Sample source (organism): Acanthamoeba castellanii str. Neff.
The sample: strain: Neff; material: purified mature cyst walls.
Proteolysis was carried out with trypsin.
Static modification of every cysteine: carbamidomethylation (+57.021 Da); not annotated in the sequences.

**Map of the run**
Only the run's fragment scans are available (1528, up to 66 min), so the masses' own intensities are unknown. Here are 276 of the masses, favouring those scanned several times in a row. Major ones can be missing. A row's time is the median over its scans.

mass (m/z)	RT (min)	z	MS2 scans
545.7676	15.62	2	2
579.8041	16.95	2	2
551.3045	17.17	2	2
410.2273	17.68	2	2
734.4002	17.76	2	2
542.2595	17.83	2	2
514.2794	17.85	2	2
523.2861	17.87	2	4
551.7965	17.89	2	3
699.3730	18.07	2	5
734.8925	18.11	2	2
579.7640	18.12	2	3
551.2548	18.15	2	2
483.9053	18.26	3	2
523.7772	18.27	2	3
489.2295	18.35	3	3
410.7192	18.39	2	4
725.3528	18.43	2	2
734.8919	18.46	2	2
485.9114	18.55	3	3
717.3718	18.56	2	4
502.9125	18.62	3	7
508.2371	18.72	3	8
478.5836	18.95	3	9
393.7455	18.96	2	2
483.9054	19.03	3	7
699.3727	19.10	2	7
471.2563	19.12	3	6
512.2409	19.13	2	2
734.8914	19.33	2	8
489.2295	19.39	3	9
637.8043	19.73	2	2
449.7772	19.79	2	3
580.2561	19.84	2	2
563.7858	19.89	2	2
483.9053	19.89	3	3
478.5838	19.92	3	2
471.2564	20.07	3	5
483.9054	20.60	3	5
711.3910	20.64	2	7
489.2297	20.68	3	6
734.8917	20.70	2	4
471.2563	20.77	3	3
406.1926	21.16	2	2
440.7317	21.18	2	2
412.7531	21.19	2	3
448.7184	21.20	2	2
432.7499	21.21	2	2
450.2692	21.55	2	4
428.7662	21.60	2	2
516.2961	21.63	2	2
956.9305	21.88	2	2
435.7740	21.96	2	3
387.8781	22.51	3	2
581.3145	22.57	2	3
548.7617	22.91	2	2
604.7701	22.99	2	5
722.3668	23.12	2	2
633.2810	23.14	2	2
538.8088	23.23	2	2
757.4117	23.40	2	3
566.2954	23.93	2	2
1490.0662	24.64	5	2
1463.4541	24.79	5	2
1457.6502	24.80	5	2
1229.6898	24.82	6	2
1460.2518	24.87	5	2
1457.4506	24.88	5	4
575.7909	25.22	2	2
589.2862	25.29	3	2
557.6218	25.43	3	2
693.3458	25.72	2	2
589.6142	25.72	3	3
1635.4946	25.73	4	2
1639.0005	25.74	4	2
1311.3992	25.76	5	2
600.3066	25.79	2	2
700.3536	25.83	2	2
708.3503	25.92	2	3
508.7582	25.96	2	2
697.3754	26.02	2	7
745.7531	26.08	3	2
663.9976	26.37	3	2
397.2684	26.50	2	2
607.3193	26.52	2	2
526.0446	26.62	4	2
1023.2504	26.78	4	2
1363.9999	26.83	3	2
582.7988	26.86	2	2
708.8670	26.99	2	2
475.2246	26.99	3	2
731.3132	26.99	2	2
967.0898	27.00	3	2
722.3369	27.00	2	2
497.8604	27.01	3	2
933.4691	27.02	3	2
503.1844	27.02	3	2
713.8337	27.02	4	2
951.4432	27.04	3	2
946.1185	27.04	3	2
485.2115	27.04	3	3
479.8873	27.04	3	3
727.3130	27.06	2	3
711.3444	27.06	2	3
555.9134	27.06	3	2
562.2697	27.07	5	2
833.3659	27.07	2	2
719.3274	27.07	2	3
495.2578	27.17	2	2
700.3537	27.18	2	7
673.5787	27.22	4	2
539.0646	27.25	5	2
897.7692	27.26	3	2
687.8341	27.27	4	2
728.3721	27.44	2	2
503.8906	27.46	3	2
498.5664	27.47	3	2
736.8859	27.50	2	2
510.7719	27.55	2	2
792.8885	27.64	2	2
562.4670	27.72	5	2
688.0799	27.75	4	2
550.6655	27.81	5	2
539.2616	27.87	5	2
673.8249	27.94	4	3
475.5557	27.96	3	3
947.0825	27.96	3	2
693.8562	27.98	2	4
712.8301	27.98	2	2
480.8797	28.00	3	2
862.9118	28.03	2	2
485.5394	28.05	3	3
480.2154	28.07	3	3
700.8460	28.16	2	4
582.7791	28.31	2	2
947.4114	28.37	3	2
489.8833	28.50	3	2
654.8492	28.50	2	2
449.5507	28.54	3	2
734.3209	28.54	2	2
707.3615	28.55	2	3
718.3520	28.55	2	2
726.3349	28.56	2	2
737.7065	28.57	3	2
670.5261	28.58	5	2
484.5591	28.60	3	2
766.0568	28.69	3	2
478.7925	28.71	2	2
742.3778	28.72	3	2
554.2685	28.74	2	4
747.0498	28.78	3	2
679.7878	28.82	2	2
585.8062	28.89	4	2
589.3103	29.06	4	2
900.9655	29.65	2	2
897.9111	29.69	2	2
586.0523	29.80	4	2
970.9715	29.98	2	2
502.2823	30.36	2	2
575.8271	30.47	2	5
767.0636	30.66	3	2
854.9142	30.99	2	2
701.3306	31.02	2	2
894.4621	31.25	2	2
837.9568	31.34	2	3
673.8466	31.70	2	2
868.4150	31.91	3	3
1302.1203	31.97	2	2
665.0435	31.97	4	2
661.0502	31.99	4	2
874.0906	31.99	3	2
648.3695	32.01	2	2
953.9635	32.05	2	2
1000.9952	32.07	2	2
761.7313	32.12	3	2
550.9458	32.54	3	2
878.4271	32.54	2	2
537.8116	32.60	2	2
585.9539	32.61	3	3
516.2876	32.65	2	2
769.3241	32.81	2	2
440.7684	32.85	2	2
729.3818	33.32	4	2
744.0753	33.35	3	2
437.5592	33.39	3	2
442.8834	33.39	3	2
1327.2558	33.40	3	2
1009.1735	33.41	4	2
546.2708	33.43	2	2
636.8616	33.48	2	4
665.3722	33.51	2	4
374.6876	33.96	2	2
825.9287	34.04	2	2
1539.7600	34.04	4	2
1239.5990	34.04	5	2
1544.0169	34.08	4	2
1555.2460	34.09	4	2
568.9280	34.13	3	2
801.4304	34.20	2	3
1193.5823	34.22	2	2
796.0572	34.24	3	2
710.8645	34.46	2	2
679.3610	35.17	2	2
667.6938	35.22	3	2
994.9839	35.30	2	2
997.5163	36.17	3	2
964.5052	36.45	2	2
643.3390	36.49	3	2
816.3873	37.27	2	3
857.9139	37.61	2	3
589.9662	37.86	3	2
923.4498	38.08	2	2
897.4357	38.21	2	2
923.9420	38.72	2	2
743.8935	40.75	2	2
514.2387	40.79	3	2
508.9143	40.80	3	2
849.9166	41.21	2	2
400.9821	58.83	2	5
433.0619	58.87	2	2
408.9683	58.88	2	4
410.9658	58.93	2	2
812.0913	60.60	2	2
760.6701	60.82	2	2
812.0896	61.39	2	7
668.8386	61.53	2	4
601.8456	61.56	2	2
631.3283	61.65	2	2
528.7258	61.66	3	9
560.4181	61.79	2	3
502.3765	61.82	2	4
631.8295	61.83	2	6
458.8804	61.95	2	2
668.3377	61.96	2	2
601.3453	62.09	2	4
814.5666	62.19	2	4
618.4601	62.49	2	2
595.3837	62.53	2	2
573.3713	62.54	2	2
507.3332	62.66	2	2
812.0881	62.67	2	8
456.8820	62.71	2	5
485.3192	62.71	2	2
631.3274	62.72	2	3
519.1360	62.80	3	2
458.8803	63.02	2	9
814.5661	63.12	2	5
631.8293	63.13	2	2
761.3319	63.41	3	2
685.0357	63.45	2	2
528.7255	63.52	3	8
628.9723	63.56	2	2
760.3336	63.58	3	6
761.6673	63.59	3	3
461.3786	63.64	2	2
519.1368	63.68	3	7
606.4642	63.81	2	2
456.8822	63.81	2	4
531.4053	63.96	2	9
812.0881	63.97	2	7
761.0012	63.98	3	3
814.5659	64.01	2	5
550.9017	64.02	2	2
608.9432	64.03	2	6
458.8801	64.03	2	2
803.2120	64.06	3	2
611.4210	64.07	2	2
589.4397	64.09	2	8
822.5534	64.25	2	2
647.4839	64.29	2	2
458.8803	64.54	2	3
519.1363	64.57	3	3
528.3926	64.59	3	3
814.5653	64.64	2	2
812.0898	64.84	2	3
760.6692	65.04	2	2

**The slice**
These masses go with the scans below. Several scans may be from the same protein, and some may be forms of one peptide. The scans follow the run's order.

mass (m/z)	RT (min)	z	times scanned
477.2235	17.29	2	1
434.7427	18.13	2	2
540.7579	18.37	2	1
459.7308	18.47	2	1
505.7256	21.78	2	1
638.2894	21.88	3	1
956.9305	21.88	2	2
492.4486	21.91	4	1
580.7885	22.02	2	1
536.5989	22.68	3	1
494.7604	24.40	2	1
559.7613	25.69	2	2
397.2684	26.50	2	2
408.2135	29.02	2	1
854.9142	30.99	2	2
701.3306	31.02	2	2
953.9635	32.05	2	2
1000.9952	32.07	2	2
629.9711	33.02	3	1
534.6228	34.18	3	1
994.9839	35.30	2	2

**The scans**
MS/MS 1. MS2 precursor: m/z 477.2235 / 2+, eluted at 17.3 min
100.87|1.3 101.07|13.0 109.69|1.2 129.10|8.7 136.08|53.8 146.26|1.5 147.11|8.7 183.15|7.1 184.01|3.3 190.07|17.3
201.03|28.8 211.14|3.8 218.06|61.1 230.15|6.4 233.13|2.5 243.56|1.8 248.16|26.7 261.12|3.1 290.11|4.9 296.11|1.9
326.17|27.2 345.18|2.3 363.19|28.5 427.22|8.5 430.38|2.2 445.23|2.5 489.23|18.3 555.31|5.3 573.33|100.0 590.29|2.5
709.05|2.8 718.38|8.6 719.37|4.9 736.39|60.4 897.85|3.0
Peak labels: {"y1": 147.11, "y2": 248.16, "y3": 363.19, "y5": 573.33, "y6": 736.39, "b2": 218.06, "y1-18": 129.10, "y2-18": 230.15, "y3-18": 345.18, "y5-18": 555.31, "y6-18": 718.38, "y6-17": 719.37, "a2": 190.07, "int. PI-28": 183.15, "int. PI": 211.14, "int. YP-28": 233.13, "int. YP": 261.12, "int. PID": 326.17, "int. PIDT": 427.22, "int. YPID": 489.23, "Y immonium": 136.08}
Suggested sequence: GCYPIDTK
Estimated probability: 90%
Runners-up: -
From: Uncharacterized protein (ACA1_188370, L8GRT8)

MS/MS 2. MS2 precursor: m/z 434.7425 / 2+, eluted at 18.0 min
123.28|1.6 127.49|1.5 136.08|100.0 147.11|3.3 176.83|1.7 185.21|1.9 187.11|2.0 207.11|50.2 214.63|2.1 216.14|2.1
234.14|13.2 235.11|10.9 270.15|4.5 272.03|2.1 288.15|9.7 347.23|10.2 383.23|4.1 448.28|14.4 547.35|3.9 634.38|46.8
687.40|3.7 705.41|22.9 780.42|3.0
Peak labels: {"y1": 147.11, "y2": 234.14, "y3": 347.23, "y4": 448.28, "y5": 547.35, "y6": 634.38, "y7": 705.41, "b2": 235.11, "y2-18": 216.14, "y7-18": 687.40, "a2": 207.11, "int. SV": 187.11, "int. SVT-18": 270.15, "int. SVT": 288.15, "Y immonium": 136.08}
Suggested sequence: YASVTLSK
Estimated probability: 99%
Runners-up: -
From: Right handed beta helix domain-containing protein (ACA1_153260, L8HFV3)

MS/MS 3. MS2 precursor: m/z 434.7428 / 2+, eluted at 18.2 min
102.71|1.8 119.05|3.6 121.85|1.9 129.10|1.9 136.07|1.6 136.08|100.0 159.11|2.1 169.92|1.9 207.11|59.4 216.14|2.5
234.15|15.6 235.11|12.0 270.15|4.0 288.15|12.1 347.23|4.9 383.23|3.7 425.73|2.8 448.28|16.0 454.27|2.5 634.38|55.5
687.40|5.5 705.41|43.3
The same precursor as scan 2 and at about the same time. The peaks in common include that scan's b2, y2, y3, y4, y6 and y7.
Peak labels: {"y2": 234.15, "y3": 347.23, "y4": 448.28, "y6": 634.38, "y7": 705.41, "b2": 235.11, "y1-18": 129.10, "y2-18": 216.14, "y7-18": 687.40, "a2": 207.11, "int. SVT-18": 270.15, "int. SVT": 288.15, "Y immonium": 136.08}
Suggested sequence: YASVTLSK
Estimated probability: 98%
Runners-up: -
From: Right handed beta helix domain-containing protein (ACA1_153260, L8HFV3)

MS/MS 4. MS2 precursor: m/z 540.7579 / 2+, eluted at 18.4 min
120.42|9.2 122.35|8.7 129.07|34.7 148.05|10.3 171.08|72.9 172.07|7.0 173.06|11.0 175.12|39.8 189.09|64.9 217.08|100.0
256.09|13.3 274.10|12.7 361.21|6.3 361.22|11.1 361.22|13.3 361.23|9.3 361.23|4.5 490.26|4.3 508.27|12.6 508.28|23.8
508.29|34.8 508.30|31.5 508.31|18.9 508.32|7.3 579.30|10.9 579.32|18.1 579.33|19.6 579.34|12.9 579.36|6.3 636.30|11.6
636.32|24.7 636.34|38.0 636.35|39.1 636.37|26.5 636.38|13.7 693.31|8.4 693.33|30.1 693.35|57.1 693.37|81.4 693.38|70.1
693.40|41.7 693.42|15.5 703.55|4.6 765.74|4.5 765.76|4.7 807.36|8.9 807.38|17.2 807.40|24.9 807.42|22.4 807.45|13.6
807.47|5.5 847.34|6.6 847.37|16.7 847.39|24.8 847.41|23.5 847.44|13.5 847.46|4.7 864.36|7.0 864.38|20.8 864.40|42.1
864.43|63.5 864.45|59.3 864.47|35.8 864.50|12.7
Peak labels: {"y1": 175.12, "y3": 361.22, "y4": 508.29, "y5": 579.33, "y6": 636.35, "y7": 693.37, "y8": 807.40, "y9": 864.43, "b2": 217.08, "b3": 274.10, "y9-17": 847.41, "b3-18": 256.09, "a2": 189.09}
Suggested sequence: TDGNGGAFSVR
Estimated probability: 75%
Runners-up: other, 25%

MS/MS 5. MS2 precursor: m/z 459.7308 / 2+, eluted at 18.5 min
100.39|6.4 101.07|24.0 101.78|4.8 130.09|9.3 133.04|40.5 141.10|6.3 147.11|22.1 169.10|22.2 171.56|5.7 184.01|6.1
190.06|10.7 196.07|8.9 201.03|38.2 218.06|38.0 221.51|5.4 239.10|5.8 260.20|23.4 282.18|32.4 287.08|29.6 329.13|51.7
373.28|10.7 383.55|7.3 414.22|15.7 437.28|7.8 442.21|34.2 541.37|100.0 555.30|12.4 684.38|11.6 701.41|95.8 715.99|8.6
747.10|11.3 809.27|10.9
Peak labels: {"y1": 147.11, "y2": 260.20, "y3": 373.28, "y5": 541.37, "y6": 701.41, "b2": 218.06, "y1-17": 130.09, "y6-17": 684.38, "a2": 190.06, "int. PA-28": 141.10, "int. PA": 169.10, "int. PAI": 282.18, "int. CPA": 329.13, "int. CPAI": 442.21, "C(cam) immonium": 133.04}
Suggested sequence: GCCPAIIK
Estimated probability: 90%
Runners-up: -
From: Uncharacterized protein (ACA1_374130, L8GJH8)

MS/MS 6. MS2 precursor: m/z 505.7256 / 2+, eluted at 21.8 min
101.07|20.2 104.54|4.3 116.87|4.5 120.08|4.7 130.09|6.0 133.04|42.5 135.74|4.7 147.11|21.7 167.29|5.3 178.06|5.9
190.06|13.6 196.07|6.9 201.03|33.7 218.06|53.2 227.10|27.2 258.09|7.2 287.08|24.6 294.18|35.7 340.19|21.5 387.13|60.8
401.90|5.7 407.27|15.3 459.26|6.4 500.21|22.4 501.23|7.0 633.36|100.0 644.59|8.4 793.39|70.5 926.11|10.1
Peak labels: {"y1": 147.11, "y2": 294.18, "y3": 407.27, "y5": 633.36, "y6": 793.39, "b2": 218.06, "y1-17": 130.09, "a2": 190.06, "int. PE": 227.10, "int. CP": 258.09, "int. PEI": 340.19, "int. CPE": 387.13, "int. CPEI": 500.21, "F immonium": 120.08, "C(cam) immonium": 133.04}
Suggested sequence: GCCPEIFK
Estimated probability: 98%
Runners-up: -
From: Uncharacterized protein (ACA1_188370, L8GRT8)

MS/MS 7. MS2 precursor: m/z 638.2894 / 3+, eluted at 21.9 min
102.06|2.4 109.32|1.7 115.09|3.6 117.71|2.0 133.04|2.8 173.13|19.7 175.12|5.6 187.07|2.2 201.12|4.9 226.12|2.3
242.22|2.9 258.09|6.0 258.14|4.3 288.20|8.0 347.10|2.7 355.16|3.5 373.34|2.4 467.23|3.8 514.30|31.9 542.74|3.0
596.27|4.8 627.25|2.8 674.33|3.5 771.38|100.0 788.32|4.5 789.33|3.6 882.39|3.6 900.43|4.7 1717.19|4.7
Peak labels: {"y1": 175.12, "y2": 288.20, "y4": 514.30, "y5": 674.33, "y6": 771.38, "y7": 900.43, "b2": 201.12, "b3": 258.14, "b8": 788.32, "a2": 173.13, "int. GE": 187.07, "int. PQ": 226.12, "int. CP": 258.09, "int. GEC": 347.10, "int. PQE": 355.16, "int. PSGPQ": 467.23, "int. PSGPQE": 596.27, "E immonium": 102.06, "C(cam) immonium": 133.04}
Suggested sequence: SLGECPSGPQEPCPELR
Estimated probability: 99%
Runners-up: -
From: Kazaltype serine protease inhibitor domain containing protein (ACA1_291610, L8HL02)

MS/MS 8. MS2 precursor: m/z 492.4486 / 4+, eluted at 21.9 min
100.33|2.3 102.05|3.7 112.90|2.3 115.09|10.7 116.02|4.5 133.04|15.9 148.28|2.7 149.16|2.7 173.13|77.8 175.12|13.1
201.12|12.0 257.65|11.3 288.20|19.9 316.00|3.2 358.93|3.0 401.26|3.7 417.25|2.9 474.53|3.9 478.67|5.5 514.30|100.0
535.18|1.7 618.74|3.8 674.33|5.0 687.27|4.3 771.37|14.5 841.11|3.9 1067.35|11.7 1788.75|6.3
Peak labels: none made
Suggested sequence: none found

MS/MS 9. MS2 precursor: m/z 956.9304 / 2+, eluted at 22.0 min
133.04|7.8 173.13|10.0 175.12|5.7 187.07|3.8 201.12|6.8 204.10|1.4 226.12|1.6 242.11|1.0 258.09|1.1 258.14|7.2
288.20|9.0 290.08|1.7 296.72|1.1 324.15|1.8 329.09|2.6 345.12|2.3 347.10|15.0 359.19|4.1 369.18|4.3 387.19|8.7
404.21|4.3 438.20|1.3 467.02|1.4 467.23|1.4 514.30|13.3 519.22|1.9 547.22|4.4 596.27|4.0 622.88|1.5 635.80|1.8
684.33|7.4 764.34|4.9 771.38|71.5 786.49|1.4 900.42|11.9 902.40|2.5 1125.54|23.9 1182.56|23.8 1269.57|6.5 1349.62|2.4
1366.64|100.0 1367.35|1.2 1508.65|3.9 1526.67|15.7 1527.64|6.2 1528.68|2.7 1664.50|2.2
The same neutral mass as scan 7, at another charge and at about the same time. The peaks in common include scan 7's b2, b3, y1, y2, y4, y6 and y7.
Peak labels: {"y1": 175.12, "y2": 288.20, "y4": 514.30, "y6": 771.38, "y7": 900.42, "y9": 1125.54, "y10": 1182.56, "y12": 1366.64, "y13": 1526.67, "b2": 201.12, "b3": 258.14, "b4": 387.19, "b5": 547.22, "y12-17": 1349.62, "y13-18": 1508.65, "b4-18": 369.18, "a2": 173.13, "a4": 359.19, "a5": 519.22, "int. GE": 187.07, "int. PQ": 226.12, "int. PSG": 242.11, "int. CP": 258.09, "int. EC": 290.08, "int. GEC-18": 329.09, "int. CPS": 345.12, "int. GEC": 347.10, "int. PSGPQ": 467.23, "int. PSGPQE": 596.27, "C(cam) immonium": 133.04}
Suggested sequence: SLGECPSGPQEPCPELR
Estimated probability: 99%
Runners-up: -
From: Kazaltype serine protease inhibitor domain containing protein (ACA1_291610, L8HL02)

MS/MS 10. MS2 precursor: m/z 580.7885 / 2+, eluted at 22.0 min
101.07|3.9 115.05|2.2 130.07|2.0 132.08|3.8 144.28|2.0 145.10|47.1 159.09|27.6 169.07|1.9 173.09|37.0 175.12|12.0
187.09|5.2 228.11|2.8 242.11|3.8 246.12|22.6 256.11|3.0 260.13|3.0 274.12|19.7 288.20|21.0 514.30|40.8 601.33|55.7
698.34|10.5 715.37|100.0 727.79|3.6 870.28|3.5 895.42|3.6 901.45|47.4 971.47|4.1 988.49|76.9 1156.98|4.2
Peak labels: {"y1": 175.12, "y2": 288.20, "y4": 514.30, "y5": 601.33, "y6": 715.37, "y7": 901.45, "y8": 988.49, "b2": 173.09, "b3": 260.13, "y6-17": 698.34, "b3-18": 242.11, "a2": 145.10, "int. SW-28": 246.12, "int. SW-18": 256.11, "int. SW": 274.12, "W immonium": 159.09}
Suggested sequence: TASWNSPELR
Estimated probability: 98%
Runners-up: -
From: Uncharacterized protein (ACA1_253470, L8HAX9)

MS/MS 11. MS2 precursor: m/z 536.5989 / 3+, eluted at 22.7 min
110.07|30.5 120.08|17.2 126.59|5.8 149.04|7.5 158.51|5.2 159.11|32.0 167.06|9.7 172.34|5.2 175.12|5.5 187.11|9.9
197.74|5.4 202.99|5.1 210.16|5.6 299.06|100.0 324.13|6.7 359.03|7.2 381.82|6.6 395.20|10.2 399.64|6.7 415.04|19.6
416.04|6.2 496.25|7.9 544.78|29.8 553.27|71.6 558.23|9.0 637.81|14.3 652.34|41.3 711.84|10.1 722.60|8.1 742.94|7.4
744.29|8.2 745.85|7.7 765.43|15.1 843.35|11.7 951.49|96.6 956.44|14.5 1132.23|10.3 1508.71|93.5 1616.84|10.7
Peak labels: {"y1": 175.12, "y3": 395.20, "y4": 496.25, "y5": 553.27, "y6": 652.34, "y7": 765.43, "y9": 951.49, "y10^2": 544.78, "y12^2": 637.81, "y14": 1508.71, "b2": 187.11, "b8": 843.35, "b9": 956.44, "y14-18^2": 745.85, "a2": 159.11, "H immonium": 110.07, "F immonium": 120.08}
Suggested sequence: VSFGEHGEIVGTGYR
Estimated probability: 99%
Runners-up: -
From: Cell wall anchor domain containing protein (ACA1_090200, L8GUW8)

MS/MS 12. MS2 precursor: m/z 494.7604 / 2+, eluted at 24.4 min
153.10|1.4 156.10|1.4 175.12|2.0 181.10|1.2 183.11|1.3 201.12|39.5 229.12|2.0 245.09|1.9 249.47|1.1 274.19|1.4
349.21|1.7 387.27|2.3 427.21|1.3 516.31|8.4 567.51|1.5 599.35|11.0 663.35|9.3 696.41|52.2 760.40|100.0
Peak labels: {"y1": 175.12, "y2": 274.19, "y3": 387.27, "y4": 516.31, "y5": 663.35, "y6": 760.40, "b2": 229.12, "y5-64": 599.35, "y6-64": 696.41, "a2": 201.12, "int. PM[+15.9949]": 245.09}
Suggested sequence: DLPM[+15.9949]ELVR
Estimated probability: 95%
Runners-up: -
From: Twinarginine translocation pathway protein, putative (ACA1_068450, L8HFQ2)

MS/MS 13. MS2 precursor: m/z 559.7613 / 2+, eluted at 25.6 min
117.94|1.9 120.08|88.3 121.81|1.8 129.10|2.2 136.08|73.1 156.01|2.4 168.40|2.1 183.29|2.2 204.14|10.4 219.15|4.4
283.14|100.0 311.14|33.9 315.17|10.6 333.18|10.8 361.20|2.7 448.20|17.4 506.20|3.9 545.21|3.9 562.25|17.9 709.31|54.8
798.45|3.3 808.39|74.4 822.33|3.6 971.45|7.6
Peak labels: {"y2": 204.14, "y3": 333.18, "y4": 448.20, "y5": 562.25, "y6": 709.31, "y7": 808.39, "y8": 971.45, "b2": 311.14, "y1-18": 129.10, "y3-18": 315.17, "y5-17": 545.21, "a2": 283.14, "F immonium": 120.08, "Y immonium": 136.08}
Suggested sequence: FYVFNDEGK
Estimated probability: 99%
Runners-up: -
From: Uncharacterized protein (ACA1_253470, L8HAX9)

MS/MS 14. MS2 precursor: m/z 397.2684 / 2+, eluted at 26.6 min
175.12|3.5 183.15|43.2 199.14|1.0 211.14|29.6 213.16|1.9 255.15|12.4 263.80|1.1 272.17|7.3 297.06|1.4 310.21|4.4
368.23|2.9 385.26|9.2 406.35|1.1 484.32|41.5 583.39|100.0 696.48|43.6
Peak labels: {"y1": 175.12, "y2": 272.17, "y3": 385.26, "y4": 484.32, "y5": 583.39, "y6": 696.48, "b2": 211.14, "b3": 310.21, "y2-17": 255.15, "y3-17": 368.23, "a2": 183.15, "int. VV": 199.14, "int. LV": 213.16}
Suggested sequence: PLVVLPR
Estimated probability: 99%
Runners-up: -
From: Twinarginine translocation pathway protein, putative (ACA1_068450, L8HFQ2)

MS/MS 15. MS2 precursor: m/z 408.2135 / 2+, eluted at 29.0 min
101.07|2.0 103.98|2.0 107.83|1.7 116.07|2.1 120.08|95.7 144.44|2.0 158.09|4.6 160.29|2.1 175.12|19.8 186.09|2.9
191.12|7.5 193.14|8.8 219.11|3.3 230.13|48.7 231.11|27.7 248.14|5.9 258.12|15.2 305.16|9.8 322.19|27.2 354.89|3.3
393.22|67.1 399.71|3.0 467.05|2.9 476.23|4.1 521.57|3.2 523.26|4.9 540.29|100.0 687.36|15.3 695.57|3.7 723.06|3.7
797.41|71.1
Peak labels: {"y1": 175.12, "y2": 322.19, "y3": 393.22, "y4": 540.29, "y5": 687.36, "y1-17": 158.09, "y2-17": 305.16, "y4-17": 523.26, "b3-18": 258.12, "b5-18": 476.23, "a2": 101.07, "a3": 248.14, "int. FA-28": 191.12, "int. FA": 219.11, "F immonium": 120.08}
Suggested sequence: AGFFAFR
Estimated probability: 99%
Runners-up: -
From: Right handed beta helix domain-containing protein (ACA1_153260, L8HFV3)

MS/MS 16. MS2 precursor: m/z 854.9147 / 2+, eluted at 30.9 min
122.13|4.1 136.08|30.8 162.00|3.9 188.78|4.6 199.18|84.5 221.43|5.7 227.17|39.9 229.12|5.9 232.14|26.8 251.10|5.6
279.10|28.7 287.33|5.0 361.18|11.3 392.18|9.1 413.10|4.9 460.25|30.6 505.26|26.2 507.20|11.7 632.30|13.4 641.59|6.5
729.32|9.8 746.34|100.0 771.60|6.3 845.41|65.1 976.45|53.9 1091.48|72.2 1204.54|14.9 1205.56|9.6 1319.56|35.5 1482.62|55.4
Peak labels: {"y2": 232.14, "y3": 361.18, "y4": 460.25, "y6": 632.30, "y7": 746.34, "y8": 845.41, "y9": 976.45, "y10": 1091.48, "b2": 227.17, "b4": 505.26, "y7-17": 729.32, "a2": 199.18, "int. DL": 229.12, "int. YD-28": 251.10, "int. YD": 279.10, "int. IYD": 392.18, "int. YDLD": 507.20, "Y immonium": 136.08}
Suggested sequence: LIYDLDMVNGDVEGR
Estimated probability: 99%
Runners-up: -
From: Choice-of-anchor A domain-containing protein (ACA1_164810, L8GRM4)

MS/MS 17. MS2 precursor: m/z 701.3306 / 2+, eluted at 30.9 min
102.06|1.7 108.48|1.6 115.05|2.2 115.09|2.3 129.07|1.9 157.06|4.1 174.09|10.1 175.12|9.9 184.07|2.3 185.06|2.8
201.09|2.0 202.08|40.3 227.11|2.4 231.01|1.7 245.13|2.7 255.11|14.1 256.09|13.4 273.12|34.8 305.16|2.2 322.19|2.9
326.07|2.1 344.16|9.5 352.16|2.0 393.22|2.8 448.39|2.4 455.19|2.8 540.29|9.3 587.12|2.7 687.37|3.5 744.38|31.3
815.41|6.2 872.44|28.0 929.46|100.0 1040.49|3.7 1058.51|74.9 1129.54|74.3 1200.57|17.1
Against scan 15, this peptide measures about 586.23 Da heavier. Shared peaks include that scan's y1, y2, y3, y4 and y5.
Peak labels: {"y1": 175.12, "y2": 322.19, "y3": 393.22, "y4": 540.29, "y5": 687.37, "y6": 744.38, "y8": 872.44, "y9": 929.46, "y10": 1058.51, "y11": 1129.54, "y12": 1200.57, "b2": 202.08, "b3": 273.12, "b4": 344.16, "y2-17": 305.16, "y10-18": 1040.49, "b2-18": 184.07, "b2-17": 185.06, "b3-18": 255.11, "b3-17": 256.09, "b5-18": 455.19, "a2": 174.09, "a3": 245.13, "int. GG": 115.05, "int. GA": 129.07, "int. AE": 201.09, "E immonium": 102.06}
Suggested sequence: NSAAEGGAGFFAFR
Estimated probability: 99%
Runners-up: -
From: Right handed beta helix domain-containing protein (ACA1_153260, L8HFV3)

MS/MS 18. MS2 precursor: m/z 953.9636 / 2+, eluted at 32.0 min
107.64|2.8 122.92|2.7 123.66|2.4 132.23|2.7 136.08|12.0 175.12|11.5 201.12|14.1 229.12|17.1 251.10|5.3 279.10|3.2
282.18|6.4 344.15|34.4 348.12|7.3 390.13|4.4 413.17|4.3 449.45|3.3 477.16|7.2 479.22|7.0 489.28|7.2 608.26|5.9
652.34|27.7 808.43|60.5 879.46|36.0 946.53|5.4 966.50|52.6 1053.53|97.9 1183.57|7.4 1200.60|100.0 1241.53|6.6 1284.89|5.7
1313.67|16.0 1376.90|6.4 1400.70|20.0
Peak labels: {"y1": 175.12, "y4": 489.28, "y5": 652.34, "y7": 808.43, "y8": 879.46, "y9": 966.50, "y10": 1053.53, "y11": 1200.60, "y12": 1313.67, "y13": 1400.70, "b2": 229.12, "b3": 344.15, "y11-17": 1183.57, "a2": 201.12, "int. YS": 251.10, "int. DY": 279.10, "Y immonium": 136.08}
Suggested sequence: VEDYSLFSSAGVYSNIR
Estimated probability: 99%
Runners-up: -
From: Kazaltype serine protease inhibitor domain containing protein (ACA1_291610, L8HL02)

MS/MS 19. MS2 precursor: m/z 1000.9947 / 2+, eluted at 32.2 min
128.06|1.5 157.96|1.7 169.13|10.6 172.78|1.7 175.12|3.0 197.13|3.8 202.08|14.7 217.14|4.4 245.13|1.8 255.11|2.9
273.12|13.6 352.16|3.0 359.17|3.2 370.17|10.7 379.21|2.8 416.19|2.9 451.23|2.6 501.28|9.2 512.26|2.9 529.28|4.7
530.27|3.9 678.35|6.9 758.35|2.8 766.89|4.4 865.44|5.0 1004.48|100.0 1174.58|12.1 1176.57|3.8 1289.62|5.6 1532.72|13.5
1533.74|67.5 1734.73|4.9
Peak labels: {"y1": 175.12, "y3": 379.21, "y6": 678.35, "y10": 1004.48, "y12": 1174.58, "y15": 1532.72, "y15^2": 766.89, "b2": 202.08, "b3": 273.12, "b4": 370.17, "y15-17^2": 758.35, "b3-18": 255.11, "b4-18": 352.16, "b5-18": 451.23, "a3": 245.13, "int. PV-28": 169.13, "int. PV": 197.13, "int. PFN": 359.17, "int. PFNG": 416.19, "int. PFNGL": 529.28}
Suggested sequence: NSAPVPFNGLPGGDAVEGFR
Estimated probability: 90%
Runners-up: -
From: Twinarginine translocation pathway protein, putative (ACA1_068450, L8HFQ2)

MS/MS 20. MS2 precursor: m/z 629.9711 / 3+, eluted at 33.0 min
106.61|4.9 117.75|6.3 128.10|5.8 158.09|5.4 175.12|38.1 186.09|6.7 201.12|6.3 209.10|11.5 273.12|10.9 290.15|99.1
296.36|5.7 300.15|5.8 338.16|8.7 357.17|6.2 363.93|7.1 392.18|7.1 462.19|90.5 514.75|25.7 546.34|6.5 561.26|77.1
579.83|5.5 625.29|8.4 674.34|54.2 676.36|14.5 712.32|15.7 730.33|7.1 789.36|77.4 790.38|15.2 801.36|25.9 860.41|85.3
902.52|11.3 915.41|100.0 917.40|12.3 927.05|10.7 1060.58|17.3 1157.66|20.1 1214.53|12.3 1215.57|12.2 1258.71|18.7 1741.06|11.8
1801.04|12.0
Peak labels: {"y1": 175.12, "y2": 290.15, "y4": 462.19, "y5": 561.26, "y6": 674.34, "y7": 789.36, "y8": 860.41, "b2": 209.10, "b6": 730.33, "b7": 801.36, "b8": 915.41, "b9^2": 514.75, "y1-17": 158.09, "y2-17": 273.12, "b3-18": 338.16, "b5-18": 625.29, "b6-18": 712.32, "b7-18^2": 392.18, "int. AN": 186.09, "int. LAD": 300.15}
Suggested sequence: HAFWTSANLADLVGDDR
Estimated probability: 99%
Runners-up: -
From: Kazaltype serine protease inhibitor domain containing protein (ACA1_291610, L8HL02)

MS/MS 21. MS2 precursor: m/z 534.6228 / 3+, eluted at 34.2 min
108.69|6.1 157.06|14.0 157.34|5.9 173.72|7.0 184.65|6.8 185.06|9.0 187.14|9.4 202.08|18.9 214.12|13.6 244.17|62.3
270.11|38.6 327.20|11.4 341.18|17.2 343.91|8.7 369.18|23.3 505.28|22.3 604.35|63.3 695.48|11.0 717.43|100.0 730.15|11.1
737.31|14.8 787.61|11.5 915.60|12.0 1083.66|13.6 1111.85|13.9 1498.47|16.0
Peak labels: {"y2": 244.17, "y4": 505.28, "y5": 604.35, "y6": 717.43, "b2": 202.08, "b2-17": 185.06, "int. VN": 214.12, "int. PGD": 270.11, "int. LVN": 327.20, "int. PGDV": 369.18}
Suggested sequence: SNPGDVTTILVNFPK
Estimated probability: 90%
Runners-up: -
From: Twinarginine translocation pathway protein, putative (ACA1_068450, L8HFQ2)

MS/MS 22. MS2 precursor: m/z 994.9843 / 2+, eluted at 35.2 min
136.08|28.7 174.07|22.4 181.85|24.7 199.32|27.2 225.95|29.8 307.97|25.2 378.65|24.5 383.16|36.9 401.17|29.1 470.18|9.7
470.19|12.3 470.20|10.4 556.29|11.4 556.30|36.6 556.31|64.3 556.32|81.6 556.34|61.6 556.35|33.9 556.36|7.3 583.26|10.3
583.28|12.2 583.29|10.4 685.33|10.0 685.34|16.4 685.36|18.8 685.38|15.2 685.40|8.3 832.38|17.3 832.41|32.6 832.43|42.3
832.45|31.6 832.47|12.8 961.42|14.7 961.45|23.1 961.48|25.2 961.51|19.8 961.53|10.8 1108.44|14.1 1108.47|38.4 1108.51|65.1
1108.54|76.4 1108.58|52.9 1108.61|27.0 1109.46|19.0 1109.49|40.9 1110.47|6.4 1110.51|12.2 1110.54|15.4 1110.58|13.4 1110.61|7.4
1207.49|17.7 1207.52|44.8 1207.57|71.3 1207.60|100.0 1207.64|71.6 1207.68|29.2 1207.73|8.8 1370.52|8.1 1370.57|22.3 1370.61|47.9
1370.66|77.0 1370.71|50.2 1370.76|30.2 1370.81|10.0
Peak labels: {"y5": 556.32, "y6": 685.36, "y7": 832.43, "y8": 961.48, "y9": 1108.54, "y10": 1207.60, "y11": 1370.66, "b4-18": 401.17, "Y immonium": 136.08}
Suggested sequence: ETSTSLYVFEFEPNGLR
Estimated probability: 90%
Runners-up: -
From: Kazaltype serine protease inhibitor domain containing protein (ACA1_291610, L8HL02)

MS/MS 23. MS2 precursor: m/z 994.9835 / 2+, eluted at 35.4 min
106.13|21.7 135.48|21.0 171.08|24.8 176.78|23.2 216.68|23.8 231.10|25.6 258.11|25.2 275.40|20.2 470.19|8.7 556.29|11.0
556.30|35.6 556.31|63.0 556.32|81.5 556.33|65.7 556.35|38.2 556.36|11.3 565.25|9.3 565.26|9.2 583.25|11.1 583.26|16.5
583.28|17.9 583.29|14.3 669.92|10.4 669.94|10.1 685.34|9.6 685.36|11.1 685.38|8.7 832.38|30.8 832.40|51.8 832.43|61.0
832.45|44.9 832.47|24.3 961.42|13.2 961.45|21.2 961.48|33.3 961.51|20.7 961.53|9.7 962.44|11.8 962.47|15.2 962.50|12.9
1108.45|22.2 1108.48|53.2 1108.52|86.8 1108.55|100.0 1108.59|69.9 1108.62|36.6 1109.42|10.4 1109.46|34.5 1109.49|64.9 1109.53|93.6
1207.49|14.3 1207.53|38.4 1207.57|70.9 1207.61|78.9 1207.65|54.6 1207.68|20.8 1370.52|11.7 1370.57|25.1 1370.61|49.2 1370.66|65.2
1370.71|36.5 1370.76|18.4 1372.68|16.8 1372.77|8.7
The same precursor as scan 22 and at about the same time. Shared peaks include that scan's y5, y6, y7, y8, y9, y10 and y11.
Peak labels: {"y5": 556.32, "y6": 685.36, "y7": 832.43, "y8": 961.48, "y9": 1108.55, "y10": 1207.61, "y11": 1370.66, "b2": 231.10}
Suggested sequence: ETSTSLYVFEFEPNGLR
Estimated probability: 99%
Runners-up: -
From: Kazaltype serine protease inhibitor domain containing protein (ACA1_291610, L8HL02)

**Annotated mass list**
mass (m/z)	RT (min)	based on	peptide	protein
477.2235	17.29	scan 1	GCYPIDTK	Uncharacterized protein (L8GRT8)
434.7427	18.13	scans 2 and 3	YASVTLSK	Right handed beta helix domain-containing protein (L8HFV3)
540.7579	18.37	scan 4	TDGNGGAFSVR (uncertain)	-
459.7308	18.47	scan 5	GCCPAIIK	Uncharacterized protein (L8GJH8)
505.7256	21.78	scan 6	GCCPEIFK	Uncharacterized protein (L8GRT8)
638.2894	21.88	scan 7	SLGECPSGPQEPCPELR	Kazaltype serine protease inhibitor domain containing protein (L8HL02)
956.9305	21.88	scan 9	SLGECPSGPQEPCPELR	Kazaltype serine protease inhibitor domain containing protein (L8HL02)
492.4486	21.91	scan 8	unassigned	-
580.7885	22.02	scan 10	TASWNSPELR	Uncharacterized protein (L8HAX9)
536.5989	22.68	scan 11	VSFGEHGEIVGTGYR	Cell wall anchor domain containing protein (L8GUW8)
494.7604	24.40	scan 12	DLPM[+15.9949]ELVR	Twinarginine translocation pathway protein, putative (L8HFQ2)
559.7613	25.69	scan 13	FYVFNDEGK	Uncharacterized protein (L8HAX9)
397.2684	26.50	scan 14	PLVVLPR	Twinarginine translocation pathway protein, putative (L8HFQ2)
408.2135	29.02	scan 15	AGFFAFR	Right handed beta helix domain-containing protein (L8HFV3)
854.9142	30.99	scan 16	LIYDLDMVNGDVEGR	Choice-of-anchor A domain-containing protein (L8GRM4)
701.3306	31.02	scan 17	NSAAEGGAGFFAFR	Right handed beta helix domain-containing protein (L8HFV3)
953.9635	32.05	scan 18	VEDYSLFSSAGVYSNIR	Kazaltype serine protease inhibitor domain containing protein (L8HL02)
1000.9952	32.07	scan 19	NSAPVPFNGLPGGDAVEGFR	Twinarginine translocation pathway protein, putative (L8HFQ2)
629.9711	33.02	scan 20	HAFWTSANLADLVGDDR	Kazaltype serine protease inhibitor domain containing protein (L8HL02)
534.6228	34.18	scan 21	SNPGDVTTILVNFPK	Twinarginine translocation pathway protein, putative (L8HFQ2)
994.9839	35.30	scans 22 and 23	ETSTSLYVFEFEPNGLR	Kazaltype serine protease inhibitor domain containing protein (L8HL02)

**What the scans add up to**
- Scans 1 and 6: 2 peptides of Uncharacterized protein (ACA1_188370, L8GRT8). These scans cover residues 59-66 and 544-551 of its 595 residues.
- Scans 2, 3, 15 and 17: 3 peptides of Right handed beta helix domain-containing protein (ACA1_153260, L8HFV3). These scans cover residues 143-150 and 181-194 of its 245 residues.
- Scans 7, 9, 18, 20, 22 and 23: 4 peptides of Kazaltype serine protease inhibitor domain containing protein (ACA1_291610, L8HL02). These scans cover residues 91-107, 155-171, 223-239 and 243-259 of its 262 residues.
- Scans 10 and 13: 2 peptides of Uncharacterized protein (ACA1_253470, L8HAX9). These scans cover residues 125-133 and 178-187 of its 259 residues.
- Scans 12, 14, 19 and 21: 4 peptides of Twinarginine translocation pathway protein, putative (ACA1_068450, L8HFQ2). These scans cover residues 326-345, 392-399, 493-507 and 529-535 of its 588 residues.